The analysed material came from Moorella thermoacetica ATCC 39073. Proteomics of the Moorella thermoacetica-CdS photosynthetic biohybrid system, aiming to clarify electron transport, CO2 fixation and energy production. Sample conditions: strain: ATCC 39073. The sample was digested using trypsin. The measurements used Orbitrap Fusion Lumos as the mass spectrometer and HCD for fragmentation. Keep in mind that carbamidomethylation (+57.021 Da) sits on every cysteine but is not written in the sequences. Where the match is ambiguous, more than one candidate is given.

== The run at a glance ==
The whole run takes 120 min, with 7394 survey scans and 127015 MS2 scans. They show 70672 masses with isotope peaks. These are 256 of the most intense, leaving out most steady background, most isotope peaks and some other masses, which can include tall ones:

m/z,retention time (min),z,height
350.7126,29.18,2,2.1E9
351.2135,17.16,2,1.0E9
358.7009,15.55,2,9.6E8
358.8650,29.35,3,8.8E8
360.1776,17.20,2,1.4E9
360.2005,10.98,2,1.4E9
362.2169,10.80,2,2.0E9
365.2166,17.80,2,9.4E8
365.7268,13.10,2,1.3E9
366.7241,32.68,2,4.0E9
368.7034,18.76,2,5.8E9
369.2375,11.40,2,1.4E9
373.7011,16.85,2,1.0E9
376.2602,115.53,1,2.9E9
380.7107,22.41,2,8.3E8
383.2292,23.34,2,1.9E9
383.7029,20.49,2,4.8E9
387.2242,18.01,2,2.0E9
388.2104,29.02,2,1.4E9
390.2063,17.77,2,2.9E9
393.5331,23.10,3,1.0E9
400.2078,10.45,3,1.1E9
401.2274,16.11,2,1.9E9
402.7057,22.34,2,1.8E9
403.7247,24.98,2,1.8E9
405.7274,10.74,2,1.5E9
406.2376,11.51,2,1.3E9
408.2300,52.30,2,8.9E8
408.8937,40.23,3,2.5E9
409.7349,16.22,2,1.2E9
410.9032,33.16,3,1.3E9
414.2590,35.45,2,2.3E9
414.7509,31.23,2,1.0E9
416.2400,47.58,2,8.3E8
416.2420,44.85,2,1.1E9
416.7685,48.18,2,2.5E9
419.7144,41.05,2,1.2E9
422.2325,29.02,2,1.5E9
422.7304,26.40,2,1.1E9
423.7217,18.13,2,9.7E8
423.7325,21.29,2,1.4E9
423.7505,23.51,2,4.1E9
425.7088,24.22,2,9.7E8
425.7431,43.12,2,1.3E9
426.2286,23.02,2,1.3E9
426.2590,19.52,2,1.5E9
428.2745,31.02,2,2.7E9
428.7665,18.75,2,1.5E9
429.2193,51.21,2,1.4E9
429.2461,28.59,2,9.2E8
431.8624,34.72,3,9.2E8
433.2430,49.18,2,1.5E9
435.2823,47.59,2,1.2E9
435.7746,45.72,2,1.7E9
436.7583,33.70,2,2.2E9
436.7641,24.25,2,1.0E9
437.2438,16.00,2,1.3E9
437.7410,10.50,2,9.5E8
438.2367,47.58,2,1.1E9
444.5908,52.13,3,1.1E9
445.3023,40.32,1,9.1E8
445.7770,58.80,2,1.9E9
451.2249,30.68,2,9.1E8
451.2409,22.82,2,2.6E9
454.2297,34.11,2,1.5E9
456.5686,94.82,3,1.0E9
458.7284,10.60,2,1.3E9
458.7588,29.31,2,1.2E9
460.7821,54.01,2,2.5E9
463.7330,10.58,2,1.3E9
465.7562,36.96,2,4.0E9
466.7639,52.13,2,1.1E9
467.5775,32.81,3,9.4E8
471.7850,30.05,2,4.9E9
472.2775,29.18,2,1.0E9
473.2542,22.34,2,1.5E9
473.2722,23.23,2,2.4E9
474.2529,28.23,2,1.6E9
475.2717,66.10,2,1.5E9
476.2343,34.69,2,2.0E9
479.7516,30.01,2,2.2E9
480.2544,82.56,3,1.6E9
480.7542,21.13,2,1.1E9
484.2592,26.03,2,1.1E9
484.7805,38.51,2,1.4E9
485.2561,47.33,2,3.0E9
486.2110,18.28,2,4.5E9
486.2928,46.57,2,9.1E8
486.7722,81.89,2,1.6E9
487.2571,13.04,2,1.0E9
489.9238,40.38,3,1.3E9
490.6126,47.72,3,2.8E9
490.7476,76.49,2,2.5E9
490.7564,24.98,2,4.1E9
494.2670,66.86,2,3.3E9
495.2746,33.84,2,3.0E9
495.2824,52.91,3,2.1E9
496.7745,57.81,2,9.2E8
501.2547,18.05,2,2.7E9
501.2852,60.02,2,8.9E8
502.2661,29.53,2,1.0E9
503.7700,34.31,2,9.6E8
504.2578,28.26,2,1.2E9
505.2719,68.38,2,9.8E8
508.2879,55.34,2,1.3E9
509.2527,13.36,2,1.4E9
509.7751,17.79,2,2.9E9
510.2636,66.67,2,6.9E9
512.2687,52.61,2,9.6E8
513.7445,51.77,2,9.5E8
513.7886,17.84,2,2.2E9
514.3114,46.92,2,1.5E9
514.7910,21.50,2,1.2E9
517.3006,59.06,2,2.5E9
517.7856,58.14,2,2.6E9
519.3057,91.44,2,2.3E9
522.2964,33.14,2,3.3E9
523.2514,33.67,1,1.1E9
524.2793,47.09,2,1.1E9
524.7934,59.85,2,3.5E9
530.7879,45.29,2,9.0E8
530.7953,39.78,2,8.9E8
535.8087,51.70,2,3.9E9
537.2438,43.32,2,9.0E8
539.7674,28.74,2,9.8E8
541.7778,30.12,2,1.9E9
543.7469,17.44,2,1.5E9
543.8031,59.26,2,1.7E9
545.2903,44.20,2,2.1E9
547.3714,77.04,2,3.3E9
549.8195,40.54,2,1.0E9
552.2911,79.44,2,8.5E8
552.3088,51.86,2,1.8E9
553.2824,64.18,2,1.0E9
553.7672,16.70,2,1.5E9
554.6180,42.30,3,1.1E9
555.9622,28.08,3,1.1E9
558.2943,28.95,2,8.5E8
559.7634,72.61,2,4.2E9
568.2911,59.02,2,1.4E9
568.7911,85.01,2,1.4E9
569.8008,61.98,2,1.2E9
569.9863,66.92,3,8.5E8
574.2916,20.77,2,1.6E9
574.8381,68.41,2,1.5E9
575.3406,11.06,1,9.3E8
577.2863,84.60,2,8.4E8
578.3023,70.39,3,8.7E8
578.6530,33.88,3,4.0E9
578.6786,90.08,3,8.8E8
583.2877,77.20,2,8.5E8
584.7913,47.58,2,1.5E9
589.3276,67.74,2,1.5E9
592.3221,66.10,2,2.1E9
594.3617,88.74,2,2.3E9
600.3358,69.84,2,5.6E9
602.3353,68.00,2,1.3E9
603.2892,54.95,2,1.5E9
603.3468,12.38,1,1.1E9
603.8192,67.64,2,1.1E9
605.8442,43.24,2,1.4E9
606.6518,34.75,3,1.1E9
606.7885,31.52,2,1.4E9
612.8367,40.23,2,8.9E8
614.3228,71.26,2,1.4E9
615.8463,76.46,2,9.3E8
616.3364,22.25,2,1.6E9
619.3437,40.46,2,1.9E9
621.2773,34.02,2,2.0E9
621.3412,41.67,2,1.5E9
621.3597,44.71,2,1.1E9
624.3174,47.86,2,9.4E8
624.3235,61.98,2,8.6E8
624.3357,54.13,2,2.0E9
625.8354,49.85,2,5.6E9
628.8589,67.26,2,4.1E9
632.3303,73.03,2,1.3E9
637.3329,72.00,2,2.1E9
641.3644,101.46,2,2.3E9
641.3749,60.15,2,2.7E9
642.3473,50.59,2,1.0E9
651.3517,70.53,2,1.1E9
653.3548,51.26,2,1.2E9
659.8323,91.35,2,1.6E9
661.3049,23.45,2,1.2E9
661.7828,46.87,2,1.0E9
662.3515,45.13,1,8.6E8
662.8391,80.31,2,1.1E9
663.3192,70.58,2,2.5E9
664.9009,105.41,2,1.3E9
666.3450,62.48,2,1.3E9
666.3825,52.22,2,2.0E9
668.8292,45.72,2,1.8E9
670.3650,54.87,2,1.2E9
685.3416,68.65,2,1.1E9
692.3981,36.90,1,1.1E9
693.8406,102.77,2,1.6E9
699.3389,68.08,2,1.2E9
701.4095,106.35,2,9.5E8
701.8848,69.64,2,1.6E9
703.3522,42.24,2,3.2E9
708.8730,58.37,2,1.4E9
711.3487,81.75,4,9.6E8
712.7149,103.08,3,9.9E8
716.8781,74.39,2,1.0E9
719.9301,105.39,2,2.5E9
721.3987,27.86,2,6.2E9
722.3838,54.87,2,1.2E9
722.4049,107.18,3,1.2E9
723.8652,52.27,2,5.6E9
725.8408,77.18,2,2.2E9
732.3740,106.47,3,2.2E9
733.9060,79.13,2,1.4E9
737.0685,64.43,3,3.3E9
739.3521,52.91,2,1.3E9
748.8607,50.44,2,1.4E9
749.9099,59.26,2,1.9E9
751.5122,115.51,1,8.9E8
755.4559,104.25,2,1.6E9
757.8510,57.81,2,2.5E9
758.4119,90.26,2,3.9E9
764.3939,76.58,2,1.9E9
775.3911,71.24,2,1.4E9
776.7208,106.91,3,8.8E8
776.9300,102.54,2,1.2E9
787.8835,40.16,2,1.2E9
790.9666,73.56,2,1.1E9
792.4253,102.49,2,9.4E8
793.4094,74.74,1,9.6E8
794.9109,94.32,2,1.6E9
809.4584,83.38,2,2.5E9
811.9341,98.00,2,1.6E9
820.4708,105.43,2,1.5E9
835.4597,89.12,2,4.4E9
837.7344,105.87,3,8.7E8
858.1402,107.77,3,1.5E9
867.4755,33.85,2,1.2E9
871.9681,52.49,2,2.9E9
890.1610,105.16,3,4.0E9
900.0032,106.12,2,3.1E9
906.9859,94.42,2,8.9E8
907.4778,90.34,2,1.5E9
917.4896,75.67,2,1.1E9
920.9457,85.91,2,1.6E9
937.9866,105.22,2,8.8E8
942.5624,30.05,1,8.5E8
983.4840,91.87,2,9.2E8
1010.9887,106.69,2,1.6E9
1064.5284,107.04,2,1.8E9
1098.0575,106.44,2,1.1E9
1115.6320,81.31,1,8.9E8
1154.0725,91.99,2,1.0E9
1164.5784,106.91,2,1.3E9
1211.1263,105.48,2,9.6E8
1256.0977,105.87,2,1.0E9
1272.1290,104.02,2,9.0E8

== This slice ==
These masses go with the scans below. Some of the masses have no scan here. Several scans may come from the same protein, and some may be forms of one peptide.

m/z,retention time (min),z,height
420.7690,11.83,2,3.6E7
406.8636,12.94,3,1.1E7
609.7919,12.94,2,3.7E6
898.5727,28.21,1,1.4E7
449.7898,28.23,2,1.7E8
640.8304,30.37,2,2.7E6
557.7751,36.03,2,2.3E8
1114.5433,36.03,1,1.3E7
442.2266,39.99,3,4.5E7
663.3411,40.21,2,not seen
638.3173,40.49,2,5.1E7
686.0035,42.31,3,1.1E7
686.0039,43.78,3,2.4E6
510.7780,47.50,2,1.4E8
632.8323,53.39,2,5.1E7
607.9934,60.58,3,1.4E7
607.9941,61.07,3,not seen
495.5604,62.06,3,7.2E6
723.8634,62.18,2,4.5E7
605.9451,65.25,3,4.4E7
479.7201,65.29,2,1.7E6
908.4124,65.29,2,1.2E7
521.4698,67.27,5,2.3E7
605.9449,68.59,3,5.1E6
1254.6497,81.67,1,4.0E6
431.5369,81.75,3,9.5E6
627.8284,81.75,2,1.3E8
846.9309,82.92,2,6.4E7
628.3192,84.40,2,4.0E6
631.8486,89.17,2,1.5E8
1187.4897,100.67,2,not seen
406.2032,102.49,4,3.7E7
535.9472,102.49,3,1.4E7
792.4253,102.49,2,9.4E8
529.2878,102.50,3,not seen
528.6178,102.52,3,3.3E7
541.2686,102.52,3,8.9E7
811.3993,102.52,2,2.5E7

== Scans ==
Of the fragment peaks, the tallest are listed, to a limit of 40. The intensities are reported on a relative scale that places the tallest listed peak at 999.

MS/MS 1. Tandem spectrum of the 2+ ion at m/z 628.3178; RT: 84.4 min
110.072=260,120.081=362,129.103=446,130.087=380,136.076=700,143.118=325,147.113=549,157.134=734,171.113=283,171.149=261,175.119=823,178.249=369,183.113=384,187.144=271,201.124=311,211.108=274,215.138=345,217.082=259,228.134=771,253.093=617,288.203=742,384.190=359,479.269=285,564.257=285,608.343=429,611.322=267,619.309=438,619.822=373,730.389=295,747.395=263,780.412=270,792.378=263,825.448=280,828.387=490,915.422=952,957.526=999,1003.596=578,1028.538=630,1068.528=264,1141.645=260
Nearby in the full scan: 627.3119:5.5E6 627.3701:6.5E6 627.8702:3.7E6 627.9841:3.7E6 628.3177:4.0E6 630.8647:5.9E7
First choice: LNISYN[+0.9840]DFIR
Confidence: 85%
Lower-ranked matches: something unlisted (15%)
What each peak is: 120.081 is imm F; 136.076 is imm Y; 175.119 is y(1); 211.108 is b(2)-NH3; 228.134 is b(2); 288.203 is y(2); 619.309 is parent-H2O^2+; 828.387 is y(6); 915.422 is y(7)

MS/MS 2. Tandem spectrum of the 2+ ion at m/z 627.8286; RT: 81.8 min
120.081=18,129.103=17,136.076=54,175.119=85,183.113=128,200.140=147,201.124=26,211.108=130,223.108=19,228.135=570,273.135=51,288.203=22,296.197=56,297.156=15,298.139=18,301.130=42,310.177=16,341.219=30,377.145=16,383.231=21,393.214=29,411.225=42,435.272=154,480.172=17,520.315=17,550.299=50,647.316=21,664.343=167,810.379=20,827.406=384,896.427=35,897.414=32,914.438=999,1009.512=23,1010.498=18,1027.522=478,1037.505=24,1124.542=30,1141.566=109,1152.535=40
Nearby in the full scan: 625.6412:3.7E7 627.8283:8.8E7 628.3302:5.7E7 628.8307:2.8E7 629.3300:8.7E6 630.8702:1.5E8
Relative to scan 1, this peptide measures about 0.98 Da lighter. Shared peaks include that scan's b(2), y(1) and y(2). Shifted by that mass: scan 1's y(6) to 827.406, y(7) to 914.438.
First choice: LNISYNDFIR
Confidence: 99%
What each peak is: 120.081 is imm F; 136.076 is imm Y; 175.119 is y(1); 183.113 is internal IS-H2O; 200.140 is a(2); 201.124 is internal IS; 211.108 is b(2)-NH3; 228.135 is b(2); 288.203 is y(2); 341.219 is b(3); 377.145 is internal NDF; 411.225 is b(4)-NH3; 435.272 is y(3); 480.172 is internal SYND; 550.299 is y(4); 647.316 is y(5)-NH3; 664.343 is y(5); 810.379 is y(6)-NH3; 827.406 is y(6); 896.427 is y(7)-H2O; 897.414 is y(7)-NH3; 914.438 is y(7); 1009.512 is y(8)-H2O; 1010.498 is y(8)-NH3; 1027.522 is y(8); 1124.542 is y(9)-NH3; 1141.566 is y(9)

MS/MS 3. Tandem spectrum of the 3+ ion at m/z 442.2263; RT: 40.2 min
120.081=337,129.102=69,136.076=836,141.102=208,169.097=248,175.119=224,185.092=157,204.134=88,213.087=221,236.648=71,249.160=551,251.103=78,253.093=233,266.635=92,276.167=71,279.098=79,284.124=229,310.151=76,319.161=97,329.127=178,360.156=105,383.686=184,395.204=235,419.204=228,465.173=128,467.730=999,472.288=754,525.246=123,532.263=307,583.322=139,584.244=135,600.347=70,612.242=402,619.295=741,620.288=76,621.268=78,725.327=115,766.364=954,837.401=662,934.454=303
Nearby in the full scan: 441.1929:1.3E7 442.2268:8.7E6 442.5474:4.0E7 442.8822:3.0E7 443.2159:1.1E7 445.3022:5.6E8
First choice: DHPDFIQPVTR
Confidence: 99%
What each peak is: 120.081 is imm F; 175.119 is y(1); 236.648 is y(4)^2+; 253.093 is b(2); 276.167 is y(2); 360.156 is internal PDF; 465.173 is b(4); 472.288 is y(4); 583.322 is y(5)-NH3; 584.244 is a(5); 600.347 is y(5); 612.242 is b(5); 725.327 is b(6)
Probably mixed in: LYDPAFSHGYR [z=3] - 395.204 is y(3); 532.263 is y(4); 619.295 is y(5); 766.364 is y(6); 837.401 is y(7); 934.454 is y(8)

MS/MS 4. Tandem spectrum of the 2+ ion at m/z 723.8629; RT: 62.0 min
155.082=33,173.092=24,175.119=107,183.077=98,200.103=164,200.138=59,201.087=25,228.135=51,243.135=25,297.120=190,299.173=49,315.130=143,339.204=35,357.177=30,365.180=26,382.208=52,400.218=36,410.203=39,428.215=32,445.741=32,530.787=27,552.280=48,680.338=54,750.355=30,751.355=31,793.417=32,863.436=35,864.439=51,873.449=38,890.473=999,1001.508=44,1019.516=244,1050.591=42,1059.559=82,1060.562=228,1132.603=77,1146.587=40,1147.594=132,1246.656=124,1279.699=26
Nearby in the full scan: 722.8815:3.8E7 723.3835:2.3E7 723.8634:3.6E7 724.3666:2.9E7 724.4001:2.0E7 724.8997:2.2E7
First choice: EANLEPIQYVDR
Confidence: 99%
What each peak is: 173.092 is a(2); 175.119 is y(1); 183.077 is b(2)-H2O; 200.138 is internal NL-CO; 201.087 is b(2); 228.135 is internal NL; 243.135 is internal LE; 297.120 is b(3)-H2O; 315.130 is b(3); 339.204 is internal PIQ; 357.177 is internal NLE; 400.218 is a(4); 410.203 is b(4)-H2O; 428.215 is b(4); 445.741 is y(7)^2+; 552.280 is y(4); 680.338 is y(5); 793.417 is y(6); 873.449 is y(7)-NH3; 890.473 is y(7); 1001.508 is y(8)-H2O; 1019.516 is y(8); 1132.603 is y(9)
Probably mixed in: AQVSPVLNFENAR [z=2] - 200.103 is b(2); 299.173 is b(3); 750.355 is y(6); 863.436 is y(7); 1059.559 is y(9); 1146.587 is y(10)

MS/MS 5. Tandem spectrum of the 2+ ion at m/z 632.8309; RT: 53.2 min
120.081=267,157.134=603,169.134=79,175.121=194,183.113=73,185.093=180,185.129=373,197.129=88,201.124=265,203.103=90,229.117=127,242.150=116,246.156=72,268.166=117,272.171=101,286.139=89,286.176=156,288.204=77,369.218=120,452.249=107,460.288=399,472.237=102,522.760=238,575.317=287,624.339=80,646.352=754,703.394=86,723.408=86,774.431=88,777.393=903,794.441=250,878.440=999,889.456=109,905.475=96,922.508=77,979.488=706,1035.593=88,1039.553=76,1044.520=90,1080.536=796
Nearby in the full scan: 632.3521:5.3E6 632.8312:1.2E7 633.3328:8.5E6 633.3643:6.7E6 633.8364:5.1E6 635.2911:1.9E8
First choice: ALTTTMADTLAR
Confidence: 99%
What each peak is: 157.134 is a(2); 175.121 is y(1); 185.093 is internal TT-H2O; 185.129 is b(2); 203.103 is internal TT; 246.156 is y(2); 268.166 is b(3)-H2O; 286.176 is b(3); 369.218 is b(4)-H2O; 460.288 is y(4); 575.317 is y(5); 646.352 is y(6); 777.393 is y(7); 878.440 is y(8); 979.488 is y(9); 1080.536 is y(10)

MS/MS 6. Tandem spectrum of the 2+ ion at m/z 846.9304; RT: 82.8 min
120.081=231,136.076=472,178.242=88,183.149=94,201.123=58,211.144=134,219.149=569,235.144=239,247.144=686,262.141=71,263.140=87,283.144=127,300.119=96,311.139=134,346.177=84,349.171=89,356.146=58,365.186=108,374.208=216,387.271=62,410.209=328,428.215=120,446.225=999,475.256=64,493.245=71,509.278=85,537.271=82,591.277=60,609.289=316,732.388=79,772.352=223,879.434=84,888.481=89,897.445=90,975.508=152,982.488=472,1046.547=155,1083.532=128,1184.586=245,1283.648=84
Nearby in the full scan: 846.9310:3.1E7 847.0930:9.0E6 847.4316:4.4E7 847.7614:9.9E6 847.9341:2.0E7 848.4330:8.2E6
First choice: VFYVTTPIYYPSDK
Confidence: 99%
What each peak is: 120.081 is imm F; 136.076 is imm Y; 183.149 is internal PI-CO; 201.123 is internal VT; 211.144 is internal PI; 219.149 is a(2); 235.144 is internal YV-CO; 247.144 is b(2); 262.141 is y(2); 263.140 is internal YV; 283.144 is internal FY-CO; 300.119 is internal PSD; 311.139 is internal FY; 349.171 is y(3); 374.208 is internal PIY; 410.209 is b(3); 428.215 is y(4)-H2O; 446.225 is y(4); 475.256 is internal TPIY; 509.278 is b(4); 537.271 is internal PIYY; 591.277 is y(5)-H2O; 609.289 is y(5); 772.352 is y(6); 982.488 is y(8); 1083.532 is y(9); 1184.586 is y(10); 1283.648 is y(11)

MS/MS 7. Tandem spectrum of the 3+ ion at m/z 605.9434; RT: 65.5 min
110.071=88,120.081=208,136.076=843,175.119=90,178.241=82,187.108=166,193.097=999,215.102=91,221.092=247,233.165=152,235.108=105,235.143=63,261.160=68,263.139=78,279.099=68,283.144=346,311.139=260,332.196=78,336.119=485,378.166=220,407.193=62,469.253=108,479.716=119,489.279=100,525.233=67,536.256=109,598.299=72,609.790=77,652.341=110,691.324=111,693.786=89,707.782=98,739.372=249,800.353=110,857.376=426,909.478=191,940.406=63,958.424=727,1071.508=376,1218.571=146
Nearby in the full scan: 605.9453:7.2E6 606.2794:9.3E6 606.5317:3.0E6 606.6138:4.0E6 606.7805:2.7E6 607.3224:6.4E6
First choice: GYDVYFLTGSDEHGQK
Confidence: 99%
What each peak is: 110.071 is imm H; 120.081 is imm F; 136.076 is imm Y; 187.108 is internal DV-CO; 193.097 is a(2); 215.102 is internal DV; 221.092 is b(2); 233.165 is internal FL-CO; 235.143 is internal VY-CO; 261.160 is internal FL; 263.139 is internal VY; 279.099 is internal YD; 283.144 is internal YF-CO; 311.139 is internal YF; 332.196 is y(3); 336.119 is b(3); 378.166 is internal YDV; 469.253 is y(4); 479.716 is y(9)^2+; 525.233 is internal DVYF; 536.256 is y(10)^2+; 598.299 is y(5); 609.790 is y(11)^2+; 691.324 is y(12)^2+; 800.353 is y(7); 857.376 is y(8); 940.406 is y(9)-H2O; 958.424 is y(9); 1071.508 is y(10); 1218.571 is y(11)

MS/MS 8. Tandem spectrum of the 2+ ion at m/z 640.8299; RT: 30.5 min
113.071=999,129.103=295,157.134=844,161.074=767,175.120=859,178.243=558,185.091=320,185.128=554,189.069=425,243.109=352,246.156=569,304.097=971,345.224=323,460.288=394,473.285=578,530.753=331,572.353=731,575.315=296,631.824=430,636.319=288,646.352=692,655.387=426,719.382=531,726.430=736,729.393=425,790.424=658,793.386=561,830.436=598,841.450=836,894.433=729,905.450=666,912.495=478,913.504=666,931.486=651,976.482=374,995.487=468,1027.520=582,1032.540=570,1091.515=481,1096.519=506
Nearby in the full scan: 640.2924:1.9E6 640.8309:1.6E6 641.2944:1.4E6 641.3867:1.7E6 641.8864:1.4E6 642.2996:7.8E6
Relative to scan 5, this peptide measures about 16.00 Da heavier. The peaks in common include scan 5's b(2), y(1), y(2), y(4), y(5) and y(6). Moved by the same mass: scan 5's y(7) to 793.386, y(8) to 894.433, y(9) to 995.487.
First choice: ALTTTM[+15.9949]ADTLAR
Confidence: 99%
What each peak is: 157.134 is a(2); 175.120 is y(1); 185.128 is b(2); 246.156 is y(2); 460.288 is y(4); 575.315 is y(5); 631.824 is parent-H2O^2+; 646.352 is y(6); 729.393 is y(7)-CH4SO; 793.386 is y(7); 830.436 is y(8)-CH4SO; 894.433 is y(8); 931.486 is y(9)-CH4SO; 995.487 is y(9); 1032.540 is y(10)-CH4SO

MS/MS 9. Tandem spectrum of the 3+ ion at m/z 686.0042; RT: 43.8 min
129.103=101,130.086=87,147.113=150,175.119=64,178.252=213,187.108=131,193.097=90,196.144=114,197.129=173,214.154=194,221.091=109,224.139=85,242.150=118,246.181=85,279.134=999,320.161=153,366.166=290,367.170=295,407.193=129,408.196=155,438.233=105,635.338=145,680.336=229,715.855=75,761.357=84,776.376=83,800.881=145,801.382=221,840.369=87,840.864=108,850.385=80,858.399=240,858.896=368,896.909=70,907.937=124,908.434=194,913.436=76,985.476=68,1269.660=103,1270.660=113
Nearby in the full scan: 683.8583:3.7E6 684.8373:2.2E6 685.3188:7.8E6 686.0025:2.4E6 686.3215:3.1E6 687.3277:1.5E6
First choice: QLVDGNCPDCGRPVELVK
Confidence: 90%
What each peak is: 129.103 is y(1)-H2O; 130.086 is y(1)-NH3; 147.113 is y(1); 214.154 is a(2); 224.139 is b(2)-H2O; 242.150 is b(2); 246.181 is y(2); 438.233 is b(4)-H2O; 635.338 is y(11)^2+; 680.336 is parent-NH3^3+; 800.881 is y(14)^2+; 801.382 is y(14)^2+ iso1; 840.369 is b(15)-H2O^2+; 840.864 is b(15)-NH3^2+; 858.399 is y(15)^2+; 858.896 is y(15)^2+ iso1; 896.909 is b(16)-H2O^2+; 907.937 is y(16)^2+; 908.434 is y(16)^2+ iso1; 1269.660 is y(11); 1270.660 is y(11) iso1

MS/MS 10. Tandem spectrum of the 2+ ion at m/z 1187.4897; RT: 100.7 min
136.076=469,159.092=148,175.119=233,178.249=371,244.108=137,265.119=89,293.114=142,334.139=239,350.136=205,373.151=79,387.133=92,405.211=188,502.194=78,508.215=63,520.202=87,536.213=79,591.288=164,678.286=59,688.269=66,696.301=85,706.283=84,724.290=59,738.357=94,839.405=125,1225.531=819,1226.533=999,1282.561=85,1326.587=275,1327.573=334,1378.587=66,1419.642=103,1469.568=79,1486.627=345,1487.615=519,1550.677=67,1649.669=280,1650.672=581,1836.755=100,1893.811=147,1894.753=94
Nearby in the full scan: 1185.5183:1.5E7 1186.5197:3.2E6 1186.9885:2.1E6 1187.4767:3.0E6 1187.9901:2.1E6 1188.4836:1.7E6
First choice: STYEGWYCTPCETFWTER selected as M+1
Confidence: 99%
What each peak is: 136.076 is imm Y; 159.092 is imm W; 175.119 is y(1); 244.108 is internal GW; 265.119 is internal TY; 293.114 is internal YE; 334.139 is b(3)-H2O; 350.136 is internal YEG; 373.151 is internal EGW; 387.133 is internal PCE; 405.211 is y(3); 520.202 is b(5)-H2O; 536.213 is internal YEGW; 591.288 is y(4); 696.301 is a(6); 706.283 is b(6)-H2O; 724.290 is b(6); 738.357 is y(5); 839.405 is y(6); 1225.531 is y(9); 1226.533 is y(9) iso1; 1326.587 is y(10); 1469.568 is y(11)-NH3; 1486.627 is y(11); 1649.669 is y(12); 1650.672 is y(12) iso1

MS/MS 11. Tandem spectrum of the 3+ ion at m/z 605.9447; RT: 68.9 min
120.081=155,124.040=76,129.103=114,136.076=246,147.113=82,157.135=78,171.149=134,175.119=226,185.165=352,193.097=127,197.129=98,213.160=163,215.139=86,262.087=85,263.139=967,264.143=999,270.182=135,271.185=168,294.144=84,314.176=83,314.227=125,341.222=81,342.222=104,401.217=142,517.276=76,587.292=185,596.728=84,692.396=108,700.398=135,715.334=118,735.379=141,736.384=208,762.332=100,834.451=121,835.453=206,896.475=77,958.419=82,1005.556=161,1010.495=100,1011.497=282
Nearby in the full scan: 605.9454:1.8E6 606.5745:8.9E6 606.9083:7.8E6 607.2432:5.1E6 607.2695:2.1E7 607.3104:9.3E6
First choice: GYDVYFLTGSDEHGQK
Confidence: 60%
Lower-ranked matches: something unlisted (40%)
What each peak is: 120.081 is imm F; 129.103 is y(1)-H2O; 136.076 is imm Y; 147.113 is y(1); 193.097 is a(2); 762.332 is b(14)-H2O^2+; 958.419 is y(9)

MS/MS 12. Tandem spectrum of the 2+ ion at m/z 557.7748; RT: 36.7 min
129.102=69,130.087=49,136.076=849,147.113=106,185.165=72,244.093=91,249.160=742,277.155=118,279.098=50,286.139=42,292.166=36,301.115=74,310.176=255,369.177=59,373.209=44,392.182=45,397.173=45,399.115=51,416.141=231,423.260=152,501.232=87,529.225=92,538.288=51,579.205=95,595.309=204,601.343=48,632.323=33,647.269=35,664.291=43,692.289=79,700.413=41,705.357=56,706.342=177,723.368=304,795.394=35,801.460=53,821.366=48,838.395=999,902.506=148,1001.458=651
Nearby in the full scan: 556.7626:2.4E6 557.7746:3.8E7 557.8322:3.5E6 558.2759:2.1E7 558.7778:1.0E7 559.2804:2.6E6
First choice: IYDQGDIYK
Confidence: 99%
What each peak is: 129.102 is y(1)-H2O; 130.087 is y(1)-NH3; 136.076 is imm Y; 147.113 is y(1); 244.093 is internal DQ; 249.160 is a(2); 277.155 is b(2); 279.098 is internal YD; 286.139 is internal GDI; 292.166 is y(2)-H2O; 301.115 is internal DQG; 310.176 is y(2); 392.182 is b(3); 416.141 is internal DQGD; 423.260 is y(3); 501.232 is y(8)^2+; 538.288 is y(4); 595.309 is y(5); 664.291 is a(6); 692.289 is b(6); 705.357 is y(6)-H2O; 706.342 is y(6)-NH3; 723.368 is y(6); 821.366 is y(7)-NH3; 838.395 is y(7); 1001.458 is y(8)
Probably mixed in: VLTTVNQLAR [z=2] - 601.343 is y(5); 700.413 is y(6); 801.460 is y(7); 902.506 is y(8)

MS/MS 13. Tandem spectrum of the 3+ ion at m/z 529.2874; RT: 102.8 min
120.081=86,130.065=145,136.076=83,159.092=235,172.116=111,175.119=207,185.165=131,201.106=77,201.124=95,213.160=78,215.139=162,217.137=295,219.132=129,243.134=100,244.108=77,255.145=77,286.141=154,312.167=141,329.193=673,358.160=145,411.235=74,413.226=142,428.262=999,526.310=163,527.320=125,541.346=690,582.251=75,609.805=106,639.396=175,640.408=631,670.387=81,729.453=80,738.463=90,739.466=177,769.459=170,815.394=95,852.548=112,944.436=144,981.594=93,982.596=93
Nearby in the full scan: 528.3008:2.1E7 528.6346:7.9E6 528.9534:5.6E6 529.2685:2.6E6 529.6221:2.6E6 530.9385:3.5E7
First choice: LEDLTGWEVIVGPR selected as M+2
Confidence: 99%
What each peak is: 159.092 is imm W; 175.119 is y(1); 185.165 is internal VI-CO; 213.160 is internal VI; 215.139 is a(2); 243.134 is b(2); 244.108 is internal GW; 255.145 is y(2)-NH3; 312.167 is y(3)-NH3; 329.193 is y(3); 358.160 is b(3); 411.235 is y(4)-NH3; 428.262 is y(4); 541.346 is y(5); 640.408 is y(6); 769.459 is y(7); 815.394 is b(7); 944.436 is b(8)

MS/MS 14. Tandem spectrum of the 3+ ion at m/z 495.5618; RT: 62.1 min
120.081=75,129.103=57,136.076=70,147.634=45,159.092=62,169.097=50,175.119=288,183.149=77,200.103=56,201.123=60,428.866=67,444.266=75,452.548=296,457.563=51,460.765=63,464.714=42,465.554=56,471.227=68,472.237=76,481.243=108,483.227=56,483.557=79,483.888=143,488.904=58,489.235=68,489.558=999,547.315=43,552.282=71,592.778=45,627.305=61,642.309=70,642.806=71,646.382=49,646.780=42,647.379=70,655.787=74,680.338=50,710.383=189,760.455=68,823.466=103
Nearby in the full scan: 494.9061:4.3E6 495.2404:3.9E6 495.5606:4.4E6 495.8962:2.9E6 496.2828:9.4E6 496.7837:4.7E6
First choice: EANLEPIQYVDR plus a calcium ion in place of two protons (+37.947 Da), site not determined
Confidence: 40%
Lower-ranked matches: something unlisted (60%)
What each peak is: 136.076 is imm Y; 175.119 is y(1); 428.866 is y(10)^3+; 452.548 is y(11)^3+; 489.558 is parent-H2O^3+; 552.282 is y(4); 642.806 is y(10)^2+; 680.338 is y(5)

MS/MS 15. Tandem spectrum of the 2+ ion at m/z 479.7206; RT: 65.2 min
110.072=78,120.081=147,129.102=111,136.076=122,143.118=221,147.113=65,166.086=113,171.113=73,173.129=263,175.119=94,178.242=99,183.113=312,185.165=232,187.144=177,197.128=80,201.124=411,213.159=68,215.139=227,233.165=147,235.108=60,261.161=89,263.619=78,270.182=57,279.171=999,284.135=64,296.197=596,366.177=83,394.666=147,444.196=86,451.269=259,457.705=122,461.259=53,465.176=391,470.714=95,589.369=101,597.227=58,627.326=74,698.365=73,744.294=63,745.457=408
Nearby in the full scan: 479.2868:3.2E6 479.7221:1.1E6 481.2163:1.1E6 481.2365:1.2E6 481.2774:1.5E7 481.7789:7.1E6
First choice: no reliable match

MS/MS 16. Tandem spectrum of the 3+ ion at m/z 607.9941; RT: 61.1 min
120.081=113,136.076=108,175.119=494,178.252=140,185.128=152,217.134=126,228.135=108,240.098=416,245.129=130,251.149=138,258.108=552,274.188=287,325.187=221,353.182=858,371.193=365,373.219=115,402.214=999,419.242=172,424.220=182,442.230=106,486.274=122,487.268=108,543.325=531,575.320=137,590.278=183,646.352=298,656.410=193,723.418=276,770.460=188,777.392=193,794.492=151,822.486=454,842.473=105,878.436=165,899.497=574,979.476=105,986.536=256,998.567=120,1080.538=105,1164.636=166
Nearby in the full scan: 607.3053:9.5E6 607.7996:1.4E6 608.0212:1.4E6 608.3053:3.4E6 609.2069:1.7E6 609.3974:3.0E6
Relative to scan 5, the neutral mass is about 557.31 Da heavier. The peaks in common include that scan's y(1), y(5), y(6), y(7), y(8), y(9) and y(10).
First choice: LHIGHALTTTMADTLAR
Confidence: 99%
What each peak is: 175.119 is y(1); 251.149 is b(2); 575.320 is y(5); 646.352 is y(6); 777.392 is y(7); 878.436 is y(8); 979.476 is y(9); 1080.538 is y(10)
Probably mixed in: VIRPGEAVVGGELGLTPR [z=3] - 373.219 is y(3); 543.325 is y(5); 656.410 is y(6); 723.418 is b(7); 822.486 is b(8); 842.473 is y(8); 899.497 is y(9); 998.567 is y(10); 1164.636 is b(12)

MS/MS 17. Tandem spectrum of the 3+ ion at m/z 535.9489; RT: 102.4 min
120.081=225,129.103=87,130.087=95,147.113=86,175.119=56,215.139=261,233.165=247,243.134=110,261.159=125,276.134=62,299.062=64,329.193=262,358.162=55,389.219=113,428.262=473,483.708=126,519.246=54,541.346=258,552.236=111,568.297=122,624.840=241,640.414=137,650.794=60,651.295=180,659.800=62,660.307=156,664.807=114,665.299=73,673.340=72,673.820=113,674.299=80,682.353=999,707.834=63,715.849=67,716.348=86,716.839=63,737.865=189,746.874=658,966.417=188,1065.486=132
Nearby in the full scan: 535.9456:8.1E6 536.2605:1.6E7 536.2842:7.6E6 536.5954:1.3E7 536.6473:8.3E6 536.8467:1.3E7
First choice: LEDLTGWEVIVGPR and a sodium ion in place of a proton (+21.982 Da), position not fixed by the fragments
Confidence: 90%
What each peak is: 175.119 is y(1); 215.139 is a(2); 243.134 is b(2); 329.193 is y(3); 358.162 is b(3); 428.262 is y(4); 541.346 is y(5); 568.297 is y(10)^2+; 624.840 is y(11)^2+; 640.414 is y(6); 682.353 is y(12)^2+; 737.865 is y(13)-H2O^2+; 746.874 is y(13)^2+; 966.417 is b(8); 1065.486 is b(9)

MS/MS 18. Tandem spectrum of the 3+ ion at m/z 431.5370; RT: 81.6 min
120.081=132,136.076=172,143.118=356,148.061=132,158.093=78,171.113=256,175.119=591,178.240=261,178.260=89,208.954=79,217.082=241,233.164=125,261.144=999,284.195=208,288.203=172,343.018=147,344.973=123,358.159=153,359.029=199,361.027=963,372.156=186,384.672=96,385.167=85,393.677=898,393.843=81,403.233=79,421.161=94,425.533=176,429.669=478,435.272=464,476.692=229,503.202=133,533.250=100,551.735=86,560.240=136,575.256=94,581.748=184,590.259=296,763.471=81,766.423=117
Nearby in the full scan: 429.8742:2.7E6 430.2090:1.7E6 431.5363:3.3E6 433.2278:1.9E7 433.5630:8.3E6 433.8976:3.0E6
Relative to scan 2, this peptide measures about 37.95 Da heavier. Shared peaks include scan 2's y(1), y(2) and y(3).
First choice: LNISYNDFIR with a potassium ion in place of a proton (+37.956 Da); the site is not settled
Confidence: 90%
What each peak is: 120.081 is imm F; 136.076 is imm Y; 158.093 is y(1)-NH3; 175.119 is y(1); 288.203 is y(2); 393.843 is y(9)^3+; 425.533 is parent-H2O^3+; 435.272 is y(3); 476.692 is y(7)^2+; 533.250 is y(8)^2+; 581.748 is y(9)-NH3^2+; 590.259 is y(9)^2+

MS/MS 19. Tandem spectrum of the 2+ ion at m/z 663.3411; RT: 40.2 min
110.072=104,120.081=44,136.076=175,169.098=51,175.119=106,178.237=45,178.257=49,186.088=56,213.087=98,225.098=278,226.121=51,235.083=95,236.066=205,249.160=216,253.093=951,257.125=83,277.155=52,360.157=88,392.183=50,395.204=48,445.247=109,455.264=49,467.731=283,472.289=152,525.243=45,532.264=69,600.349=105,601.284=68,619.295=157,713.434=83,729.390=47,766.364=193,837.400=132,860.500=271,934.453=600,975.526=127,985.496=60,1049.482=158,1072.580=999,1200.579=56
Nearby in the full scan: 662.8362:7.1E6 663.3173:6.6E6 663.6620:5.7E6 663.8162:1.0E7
First choice: DHPDFIQPVTR selected as M+1
Confidence: 99%
What each peak is: 110.072 is imm H; 120.081 is imm F; 175.119 is y(1); 213.087 is internal PD; 225.098 is a(2); 226.121 is internal QP; 235.083 is b(2)-H2O; 253.093 is b(2); 360.157 is internal PDF; 455.264 is y(4)-NH3; 472.289 is y(4); 600.349 is y(5); 713.434 is y(6); 860.500 is y(7); 975.526 is y(8); 1072.580 is y(9)

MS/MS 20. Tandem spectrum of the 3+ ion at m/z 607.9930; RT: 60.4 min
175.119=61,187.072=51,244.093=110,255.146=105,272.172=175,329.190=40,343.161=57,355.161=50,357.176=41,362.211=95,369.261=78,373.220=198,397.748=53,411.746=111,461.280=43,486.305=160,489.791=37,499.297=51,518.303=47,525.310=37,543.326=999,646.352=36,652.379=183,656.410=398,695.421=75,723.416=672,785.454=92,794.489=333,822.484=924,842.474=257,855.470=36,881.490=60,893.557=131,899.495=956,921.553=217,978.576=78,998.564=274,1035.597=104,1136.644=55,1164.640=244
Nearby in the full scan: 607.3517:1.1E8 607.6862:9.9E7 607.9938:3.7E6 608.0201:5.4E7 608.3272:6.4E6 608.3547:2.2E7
First choice: LHIGHALTTTMADTLAR
Confidence: 60%
Lower-ranked matches: something unlisted (40%)
What each peak is: 175.119 is y(1); 646.352 is y(6)
Probably mixed in: VIRPGEAVVGGELGLTPR [z=3] - 272.172 is y(2); 369.261 is b(3); 373.220 is y(3); 486.305 is y(4); 543.326 is y(5); 652.379 is b(6); 656.410 is y(6); 723.416 is b(7); 785.454 is y(7); 822.484 is b(8); 842.474 is y(8); 899.495 is y(9); 921.553 is b(9); 978.576 is b(10); 998.564 is y(10); 1035.597 is b(11); 1164.640 is b(12)

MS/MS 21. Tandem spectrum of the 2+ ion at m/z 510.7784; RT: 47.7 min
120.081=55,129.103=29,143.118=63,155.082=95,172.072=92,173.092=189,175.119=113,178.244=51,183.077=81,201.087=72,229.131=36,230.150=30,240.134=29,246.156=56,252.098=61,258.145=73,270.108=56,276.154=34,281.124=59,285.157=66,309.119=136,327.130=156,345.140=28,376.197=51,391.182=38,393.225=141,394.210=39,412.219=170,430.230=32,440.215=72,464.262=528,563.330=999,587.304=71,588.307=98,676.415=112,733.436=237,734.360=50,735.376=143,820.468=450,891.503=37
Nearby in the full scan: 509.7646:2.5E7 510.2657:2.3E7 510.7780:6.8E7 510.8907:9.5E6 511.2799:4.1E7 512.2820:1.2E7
First choice: EASGIVAFAR
Confidence: 99%
What each peak is: 120.081 is imm F; 173.092 is a(2); 175.119 is y(1); 183.077 is b(2)-H2O; 201.087 is b(2); 229.131 is y(2)-NH3; 240.134 is internal SGI-H2O; 246.156 is y(2); 258.145 is internal SGI; 270.108 is b(3)-H2O; 327.130 is b(4)-H2O; 345.140 is b(4); 376.197 is y(3)-NH3; 393.225 is y(3); 440.215 is b(5)-H2O; 464.262 is y(4); 563.330 is y(5); 676.415 is y(6); 733.436 is y(7); 820.468 is y(8); 891.503 is y(9)

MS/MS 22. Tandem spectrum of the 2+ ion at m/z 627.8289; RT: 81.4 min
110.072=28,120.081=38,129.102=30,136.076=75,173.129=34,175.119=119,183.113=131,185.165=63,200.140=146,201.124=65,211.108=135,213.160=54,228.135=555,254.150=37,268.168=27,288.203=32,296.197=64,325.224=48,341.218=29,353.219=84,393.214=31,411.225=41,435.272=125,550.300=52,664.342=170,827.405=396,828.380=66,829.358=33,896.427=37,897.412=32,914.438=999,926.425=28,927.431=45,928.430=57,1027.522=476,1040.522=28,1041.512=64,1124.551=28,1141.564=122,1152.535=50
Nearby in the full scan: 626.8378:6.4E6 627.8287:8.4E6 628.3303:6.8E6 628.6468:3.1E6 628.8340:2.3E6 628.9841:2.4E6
The same precursor as scan 2 and at about the same time. Recurring here: scan 2's y(2), y(3), y(4), y(5), y(6), y(7), y(8) and y(9).
First choice: LNISYNDFIR
Confidence: 99%
What each peak is: 120.081 is imm F; 136.076 is imm Y; 173.129 is internal IS-CO; 175.119 is y(1); 183.113 is internal IS-H2O; 200.140 is a(2); 201.124 is internal IS; 211.108 is b(2)-NH3; 228.135 is b(2); 288.203 is y(2); 341.218 is b(3); 411.225 is b(4)-NH3; 435.272 is y(3); 550.300 is y(4); 664.342 is y(5); 827.405 is y(6); 896.427 is y(7)-H2O; 897.412 is y(7)-NH3; 914.438 is y(7); 1027.522 is y(8); 1141.564 is y(9)

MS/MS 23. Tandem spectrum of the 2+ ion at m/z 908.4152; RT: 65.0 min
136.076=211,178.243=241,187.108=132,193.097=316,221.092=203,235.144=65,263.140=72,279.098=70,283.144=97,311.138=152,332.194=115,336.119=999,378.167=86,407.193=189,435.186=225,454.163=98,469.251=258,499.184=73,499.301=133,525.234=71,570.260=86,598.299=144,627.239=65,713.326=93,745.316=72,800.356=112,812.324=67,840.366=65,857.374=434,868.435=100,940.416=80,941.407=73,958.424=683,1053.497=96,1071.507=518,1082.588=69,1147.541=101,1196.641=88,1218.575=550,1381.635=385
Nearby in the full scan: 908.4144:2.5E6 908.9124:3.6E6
Same neutral mass as scan 7, at another charge. Recurring here: that scan's y(3), y(4), y(5), y(7), y(8), y(9), y(10) and y(11).
First choice: GYDVYFLTGSDEHGQK
Confidence: 99%
What each peak is: 136.076 is imm Y; 193.097 is a(2); 221.092 is b(2); 235.144 is internal VY-CO; 263.140 is internal VY; 279.098 is internal YD; 283.144 is internal YF-CO; 311.138 is internal YF; 332.194 is y(3); 336.119 is b(3); 378.167 is internal YDV; 407.193 is a(4); 435.186 is b(4); 469.251 is y(4); 525.234 is internal DVYF; 598.299 is y(5); 713.326 is y(6); 745.316 is b(6); 800.356 is y(7); 857.374 is y(8); 940.416 is y(9)-H2O; 941.407 is y(9)-NH3; 958.424 is y(9); 1053.497 is y(10)-H2O; 1071.507 is y(10); 1218.575 is y(11); 1381.635 is y(12)

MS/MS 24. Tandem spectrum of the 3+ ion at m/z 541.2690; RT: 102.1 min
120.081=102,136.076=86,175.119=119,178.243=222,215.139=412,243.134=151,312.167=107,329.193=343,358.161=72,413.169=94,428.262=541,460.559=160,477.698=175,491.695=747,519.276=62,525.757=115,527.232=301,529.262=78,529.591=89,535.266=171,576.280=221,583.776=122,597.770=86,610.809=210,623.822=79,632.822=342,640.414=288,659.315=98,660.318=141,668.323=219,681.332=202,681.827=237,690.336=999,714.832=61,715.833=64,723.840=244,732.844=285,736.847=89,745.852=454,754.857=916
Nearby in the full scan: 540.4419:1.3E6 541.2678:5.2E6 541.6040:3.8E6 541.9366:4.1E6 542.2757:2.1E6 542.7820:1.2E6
Relative to scan 17, the neutral mass is about 15.96 Da heavier. Recurring here: scan 17's b(2), b(3), y(1), y(3), y(4) and y(6). Shifted by that mass, divided by the ion's charge: that scan's y(10)^2+ to 576.280, y(11)^2+ to 632.822, y(12)^2+ to 690.336, y(13)^2+ to 754.857.
First choice: LEDLTGWEVIVGPR and a calcium ion in place of two protons (+37.947 Da), position not fixed by the fragments
Confidence: 90%
What each peak is: 175.119 is y(1); 215.139 is a(2); 243.134 is b(2); 312.167 is y(3)-NH3; 329.193 is y(3); 358.161 is b(3); 428.262 is y(4); 460.559 is y(12)^3+; 525.757 is y(9)^2+; 535.266 is parent-H2O^3+; 576.280 is y(10)^2+; 623.822 is y(11)-H2O^2+; 632.822 is y(11)^2+; 640.414 is y(6); 681.332 is y(12)-H2O^2+; 681.827 is y(12)-NH3^2+; 690.336 is y(12)^2+; 745.852 is y(13)-H2O^2+; 754.857 is y(13)^2+

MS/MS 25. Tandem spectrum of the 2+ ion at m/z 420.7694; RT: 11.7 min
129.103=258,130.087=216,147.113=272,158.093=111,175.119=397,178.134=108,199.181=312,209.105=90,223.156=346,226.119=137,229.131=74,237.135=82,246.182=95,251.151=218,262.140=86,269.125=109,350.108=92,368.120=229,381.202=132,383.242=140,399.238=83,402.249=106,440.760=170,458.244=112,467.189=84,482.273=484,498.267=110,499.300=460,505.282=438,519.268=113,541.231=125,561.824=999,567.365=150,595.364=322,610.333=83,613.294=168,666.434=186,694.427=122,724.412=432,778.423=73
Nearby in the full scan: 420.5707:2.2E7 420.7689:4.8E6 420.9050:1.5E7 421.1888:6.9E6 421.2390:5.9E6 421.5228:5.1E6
First choice: RPVEIVK
Confidence: 50%
Lower-ranked matches: RPVELVK (50%)
The I/L forms fit the peaks equally well.
What each peak is, assuming the first: 129.103 is y(1)-H2O; 130.087 is y(1)-NH3; 147.113 is y(1); 237.135 is b(2)-NH3; 246.182 is y(2); 482.273 is b(4); 567.365 is a(5); 595.364 is b(5); 666.434 is a(6); 694.427 is b(6)

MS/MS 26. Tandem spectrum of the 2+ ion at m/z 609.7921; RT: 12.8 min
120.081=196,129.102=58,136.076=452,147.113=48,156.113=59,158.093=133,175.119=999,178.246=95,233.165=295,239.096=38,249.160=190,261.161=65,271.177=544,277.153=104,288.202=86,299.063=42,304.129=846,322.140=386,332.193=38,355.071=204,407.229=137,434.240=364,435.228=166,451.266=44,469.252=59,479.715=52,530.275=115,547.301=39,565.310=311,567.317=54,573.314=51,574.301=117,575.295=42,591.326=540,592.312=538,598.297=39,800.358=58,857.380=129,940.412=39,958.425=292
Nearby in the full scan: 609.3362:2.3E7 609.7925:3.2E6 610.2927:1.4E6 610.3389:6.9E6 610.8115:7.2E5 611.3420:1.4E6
Compared with scan 7, this peptide measures about 597.24 Da lighter. The peaks in common include that scan's y(3), y(4), y(5), y(7), y(8), y(9) and y(9)^2+.
First choice: FLTGSDEHGQK
Confidence: 98%
What each peak is: 120.081 is imm F; 129.102 is y(1)-H2O; 147.113 is y(1); 233.165 is a(2); 261.161 is b(2); 332.193 is y(3); 469.252 is y(4); 479.715 is y(9)^2+; 598.297 is y(5); 800.358 is y(7); 857.380 is y(8); 940.412 is y(9)-H2O; 958.425 is y(9)

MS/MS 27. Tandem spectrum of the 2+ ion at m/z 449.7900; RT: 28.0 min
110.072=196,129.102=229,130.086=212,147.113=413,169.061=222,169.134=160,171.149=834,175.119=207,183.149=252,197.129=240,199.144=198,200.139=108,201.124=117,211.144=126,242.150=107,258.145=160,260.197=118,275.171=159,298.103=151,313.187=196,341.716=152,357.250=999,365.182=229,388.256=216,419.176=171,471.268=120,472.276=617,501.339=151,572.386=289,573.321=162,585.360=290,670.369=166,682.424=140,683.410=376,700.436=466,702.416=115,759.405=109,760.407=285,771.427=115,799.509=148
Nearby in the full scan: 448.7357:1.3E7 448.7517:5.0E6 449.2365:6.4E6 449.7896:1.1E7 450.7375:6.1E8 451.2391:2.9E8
First choice: VVQALLQK
Confidence: 99%
What each peak is: 129.102 is y(1)-H2O; 130.086 is y(1)-NH3; 147.113 is y(1); 171.149 is a(2); 199.144 is b(2); 258.145 is y(2)-NH3; 275.171 is y(2); 313.187 is internal QAL; 388.256 is y(3); 501.339 is y(4); 683.410 is y(6)-NH3; 700.436 is y(6); 799.509 is y(7)
Probably mixed in: EGEIDPIK [z=2] - 260.197 is y(2); 357.250 is y(3); 472.276 is y(4); 585.360 is y(5); 771.427 is y(7)

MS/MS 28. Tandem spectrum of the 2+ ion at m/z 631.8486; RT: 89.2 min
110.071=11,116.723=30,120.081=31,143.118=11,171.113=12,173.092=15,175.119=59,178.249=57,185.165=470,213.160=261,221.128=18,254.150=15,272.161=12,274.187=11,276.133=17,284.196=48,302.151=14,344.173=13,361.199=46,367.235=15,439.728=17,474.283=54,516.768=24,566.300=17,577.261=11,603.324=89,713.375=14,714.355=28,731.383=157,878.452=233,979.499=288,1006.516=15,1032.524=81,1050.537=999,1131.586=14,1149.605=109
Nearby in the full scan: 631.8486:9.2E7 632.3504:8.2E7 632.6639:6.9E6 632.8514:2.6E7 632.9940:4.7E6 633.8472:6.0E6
First choice: IVATFQELWR
Confidence: 99%
What each peak is: 120.081 is imm F; 143.118 is internal VA-CO; 171.113 is internal VA; 173.092 is internal AT; 175.119 is y(1); 185.165 is a(2); 213.160 is b(2); 254.150 is internal VAT-H2O; 272.161 is internal VAT; 276.133 is internal FQ; 284.196 is b(3); 344.173 is y(2)-NH3; 361.199 is y(2); 367.235 is b(4)-H2O; 439.728 is y(6)^2+; 474.283 is y(3); 516.768 is y(8)-H2O^2+; 566.300 is y(9)-H2O^2+; 603.324 is y(4); 713.375 is y(5)-H2O; 714.355 is y(5)-NH3; 731.383 is y(5); 878.452 is y(6); 979.499 is y(7); 1032.524 is y(8)-H2O; 1050.537 is y(8); 1131.586 is y(9)-H2O; 1149.605 is y(9)

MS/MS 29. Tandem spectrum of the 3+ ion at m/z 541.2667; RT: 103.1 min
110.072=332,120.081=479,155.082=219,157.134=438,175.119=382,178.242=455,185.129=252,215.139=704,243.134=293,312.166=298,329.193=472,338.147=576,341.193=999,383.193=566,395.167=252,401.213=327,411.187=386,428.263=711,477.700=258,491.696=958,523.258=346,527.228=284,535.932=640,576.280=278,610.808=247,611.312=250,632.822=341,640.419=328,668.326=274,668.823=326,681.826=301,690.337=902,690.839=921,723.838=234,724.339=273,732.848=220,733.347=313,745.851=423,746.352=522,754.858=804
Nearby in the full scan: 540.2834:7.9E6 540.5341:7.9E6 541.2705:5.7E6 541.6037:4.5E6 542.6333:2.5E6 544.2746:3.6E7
The same precursor as scan 24. Recurring here: scan 24's y(1), y(3), y(4), y(6), y(10)^2+, y(11)^2+, y(12)^2+ and y(13)^2+.
First choice: LEDLTGWEVIVGPR plus a calcium ion in place of two protons (+37.947 Da), site not determined
Confidence: 90%
What each peak is: 175.119 is y(1); 215.139 is a(2); 243.134 is b(2); 312.166 is y(3)-NH3; 329.193 is y(3); 428.263 is y(4); 576.280 is y(10)^2+; 632.822 is y(11)^2+; 640.419 is y(6); 681.826 is y(12)-NH3^2+; 690.337 is y(12)^2+; 690.839 is y(12)^2+ iso1; 745.851 is y(13)-H2O^2+; 746.352 is y(13)-H2O^2+ iso1; 754.858 is y(13)^2+

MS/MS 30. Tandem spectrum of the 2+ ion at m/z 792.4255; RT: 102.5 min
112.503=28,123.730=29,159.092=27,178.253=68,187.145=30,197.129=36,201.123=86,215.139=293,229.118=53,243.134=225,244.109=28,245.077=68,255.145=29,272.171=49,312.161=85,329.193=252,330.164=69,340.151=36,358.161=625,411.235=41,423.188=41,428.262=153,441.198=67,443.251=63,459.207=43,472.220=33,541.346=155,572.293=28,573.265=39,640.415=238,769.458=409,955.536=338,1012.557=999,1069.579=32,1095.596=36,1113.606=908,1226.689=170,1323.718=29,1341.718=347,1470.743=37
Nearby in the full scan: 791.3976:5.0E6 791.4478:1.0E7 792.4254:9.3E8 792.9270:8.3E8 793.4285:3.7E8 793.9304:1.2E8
Against scan 17, this peptide measures about 21.99 Da lighter. Shared peaks include that scan's b(2), b(3), y(3), y(4), y(5) and y(6).
First choice: LEDLTGWEVIVGPR
Confidence: 99%
What each peak is: 159.092 is imm W; 201.123 is internal DL-CO; 215.139 is a(2); 229.118 is internal DL; 243.134 is b(2); 244.109 is internal GW; 245.077 is internal ED; 255.145 is y(2)-NH3; 272.171 is y(2); 329.193 is y(3); 330.164 is a(3); 340.151 is b(3)-H2O; 358.161 is b(3); 411.235 is y(4)-NH3; 428.262 is y(4); 459.207 is internal EDLT; 472.220 is internal GWEV; 541.346 is y(5); 572.293 is b(5); 640.415 is y(6); 769.458 is y(7); 955.536 is y(8); 1012.557 is y(9); 1095.596 is y(10)-H2O; 1113.606 is y(10); 1226.689 is y(11); 1323.718 is y(12)-H2O; 1341.718 is y(12)

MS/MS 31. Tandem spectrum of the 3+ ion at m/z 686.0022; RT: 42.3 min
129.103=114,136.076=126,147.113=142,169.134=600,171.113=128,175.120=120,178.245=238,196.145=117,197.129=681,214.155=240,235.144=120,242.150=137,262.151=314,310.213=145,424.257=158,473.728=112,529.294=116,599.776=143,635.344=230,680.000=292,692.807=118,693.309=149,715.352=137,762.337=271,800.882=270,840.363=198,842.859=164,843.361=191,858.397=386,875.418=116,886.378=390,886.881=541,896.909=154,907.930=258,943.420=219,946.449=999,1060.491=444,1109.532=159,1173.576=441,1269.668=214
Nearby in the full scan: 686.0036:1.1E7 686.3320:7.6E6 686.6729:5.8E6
The same precursor as scan 9. Recurring here: that scan's b(2), y(1), y(11), y(14)^2+, y(15)^2+ and y(16)^2+.
First choice: QLVDGNCPDCGRPVELVK
Confidence: 90%
What each peak is: 129.103 is y(1)-H2O; 147.113 is y(1); 214.155 is a(2); 242.150 is b(2); 529.294 is y(9)^2+; 680.000 is parent-H2O^3+; 715.352 is y(12)^2+; 800.882 is y(14)^2+; 840.363 is b(15)-H2O^2+; 858.397 is y(15)^2+; 896.909 is b(16)-H2O^2+; 907.930 is y(16)^2+; 946.449 is b(17)-H2O^2+; 1269.668 is y(11)

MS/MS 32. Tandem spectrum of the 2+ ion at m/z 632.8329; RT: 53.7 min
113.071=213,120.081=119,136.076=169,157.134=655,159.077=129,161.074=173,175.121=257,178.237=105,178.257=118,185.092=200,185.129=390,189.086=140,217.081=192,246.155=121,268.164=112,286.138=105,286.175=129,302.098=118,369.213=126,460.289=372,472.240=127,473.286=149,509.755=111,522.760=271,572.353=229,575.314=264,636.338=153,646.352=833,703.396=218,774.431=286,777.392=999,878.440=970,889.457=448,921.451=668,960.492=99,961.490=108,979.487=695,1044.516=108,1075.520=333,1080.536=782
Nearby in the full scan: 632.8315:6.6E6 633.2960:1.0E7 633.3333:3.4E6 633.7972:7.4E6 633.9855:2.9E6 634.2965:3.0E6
Same precursor as scan 5. The peaks in common include that scan's y(2), y(4), y(5), y(6), y(7), y(8), y(9) and y(10).
First choice: ALTTTMADTLAR
Confidence: 99%
What each peak is: 157.134 is a(2); 175.121 is y(1); 185.129 is b(2); 189.086 is internal DT-CO; 217.081 is internal DT; 246.155 is y(2); 268.164 is b(3)-H2O; 286.175 is b(3); 369.213 is b(4)-H2O; 460.289 is y(4); 575.314 is y(5); 646.352 is y(6); 777.392 is y(7); 878.440 is y(8); 979.487 is y(9); 1080.536 is y(10)

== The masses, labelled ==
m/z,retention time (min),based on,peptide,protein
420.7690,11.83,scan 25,RPVEIVK (I or L uncertain),metG
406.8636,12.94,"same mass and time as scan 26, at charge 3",FLTGSDEHGQK,metG
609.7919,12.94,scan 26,FLTGSDEHGQK,metG
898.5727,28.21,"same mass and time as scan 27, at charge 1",VVQALLQK,metG
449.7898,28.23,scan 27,VVQALLQK,metG
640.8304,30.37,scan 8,ALTTTM[+15.9949]ADTLAR,metG
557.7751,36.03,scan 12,IYDQGDIYK,metG
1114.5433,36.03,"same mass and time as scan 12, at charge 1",IYDQGDIYK,metG
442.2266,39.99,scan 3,DHPDFIQPVTR,metG
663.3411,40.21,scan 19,DHPDFIQPVTR selected as M+1,metG
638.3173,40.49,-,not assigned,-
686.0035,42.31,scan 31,QLVDGNCPDCGRPVELVK,metG
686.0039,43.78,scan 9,QLVDGNCPDCGRPVELVK,metG
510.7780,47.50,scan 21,EASGIVAFAR,acsC
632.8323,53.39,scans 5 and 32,ALTTTMADTLAR,metG
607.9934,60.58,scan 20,LHIGHALTTTMADTLAR (uncertain),"metG, if the peptide is right"
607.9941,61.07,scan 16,LHIGHALTTTMADTLAR,metG
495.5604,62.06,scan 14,"EANLEPIQYVDR plus a calcium ion in place of two protons (+37.947 Da), site not determined (only a guess)","metG, if the peptide is right"
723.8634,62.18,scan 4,EANLEPIQYVDR,metG
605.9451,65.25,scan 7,GYDVYFLTGSDEHGQK,metG
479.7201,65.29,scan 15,not assigned,-
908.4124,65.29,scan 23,GYDVYFLTGSDEHGQK,metG
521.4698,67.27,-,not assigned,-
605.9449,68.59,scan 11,GYDVYFLTGSDEHGQK (uncertain),"metG, if the peptide is right"
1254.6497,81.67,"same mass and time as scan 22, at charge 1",LNISYNDFIR,metG
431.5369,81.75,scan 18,LNISYNDFIR with a potassium ion in place of a proton (+37.956 Da); the site is not settled,metG
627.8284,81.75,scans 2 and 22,LNISYNDFIR,metG
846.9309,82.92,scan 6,VFYVTTPIYYPSDK,metG
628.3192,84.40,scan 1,LNISYN[+0.9840]DFIR,metG
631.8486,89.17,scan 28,IVATFQELWR,metG
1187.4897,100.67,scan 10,STYEGWYCTPCETFWTER selected as M+1,metG
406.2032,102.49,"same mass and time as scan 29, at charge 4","LEDLTGWEVIVGPR and a calcium ion in place of two protons (+37.947 Da), position not fixed by the fragments",acsC
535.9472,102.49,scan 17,LEDLTGWEVIVGPR with a sodium ion in place of a proton (+21.982 Da); the site is not settled,acsC
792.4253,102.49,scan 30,LEDLTGWEVIVGPR,acsC
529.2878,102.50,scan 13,LEDLTGWEVIVGPR selected as M+2,acsC
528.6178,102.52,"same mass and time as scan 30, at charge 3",LEDLTGWEVIVGPR,acsC
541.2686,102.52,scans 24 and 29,"LEDLTGWEVIVGPR and a calcium ion in place of two protons (+37.947 Da), position not fixed by the fragments",acsC
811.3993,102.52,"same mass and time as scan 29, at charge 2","LEDLTGWEVIVGPR plus a calcium ion in place of two protons (+37.947 Da), site not determined",acsC

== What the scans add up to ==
- Scans 1, 2, 3, 4, 5, 6, 7, 8, 9, 10, 12, 16, 18, 19, 22, 23, 25, 26, 27, 28, 31 and 32: 14 peptides of Methionine--tRNA ligase (metG, Q2RMF2). These scans cover residues 5-35, 41-56, 63-84, 86-95, 104-156 and 177-187 of its 651 residues. Scans 11, 14 and 20 may belong here too.
- Scans 13, 17, 21, 24, 29 and 30: 2 peptides of Corrinoid/iron-sulfur protein large subunit (acsC, Q07340). These scans cover residues 418-441 of its 446 residues.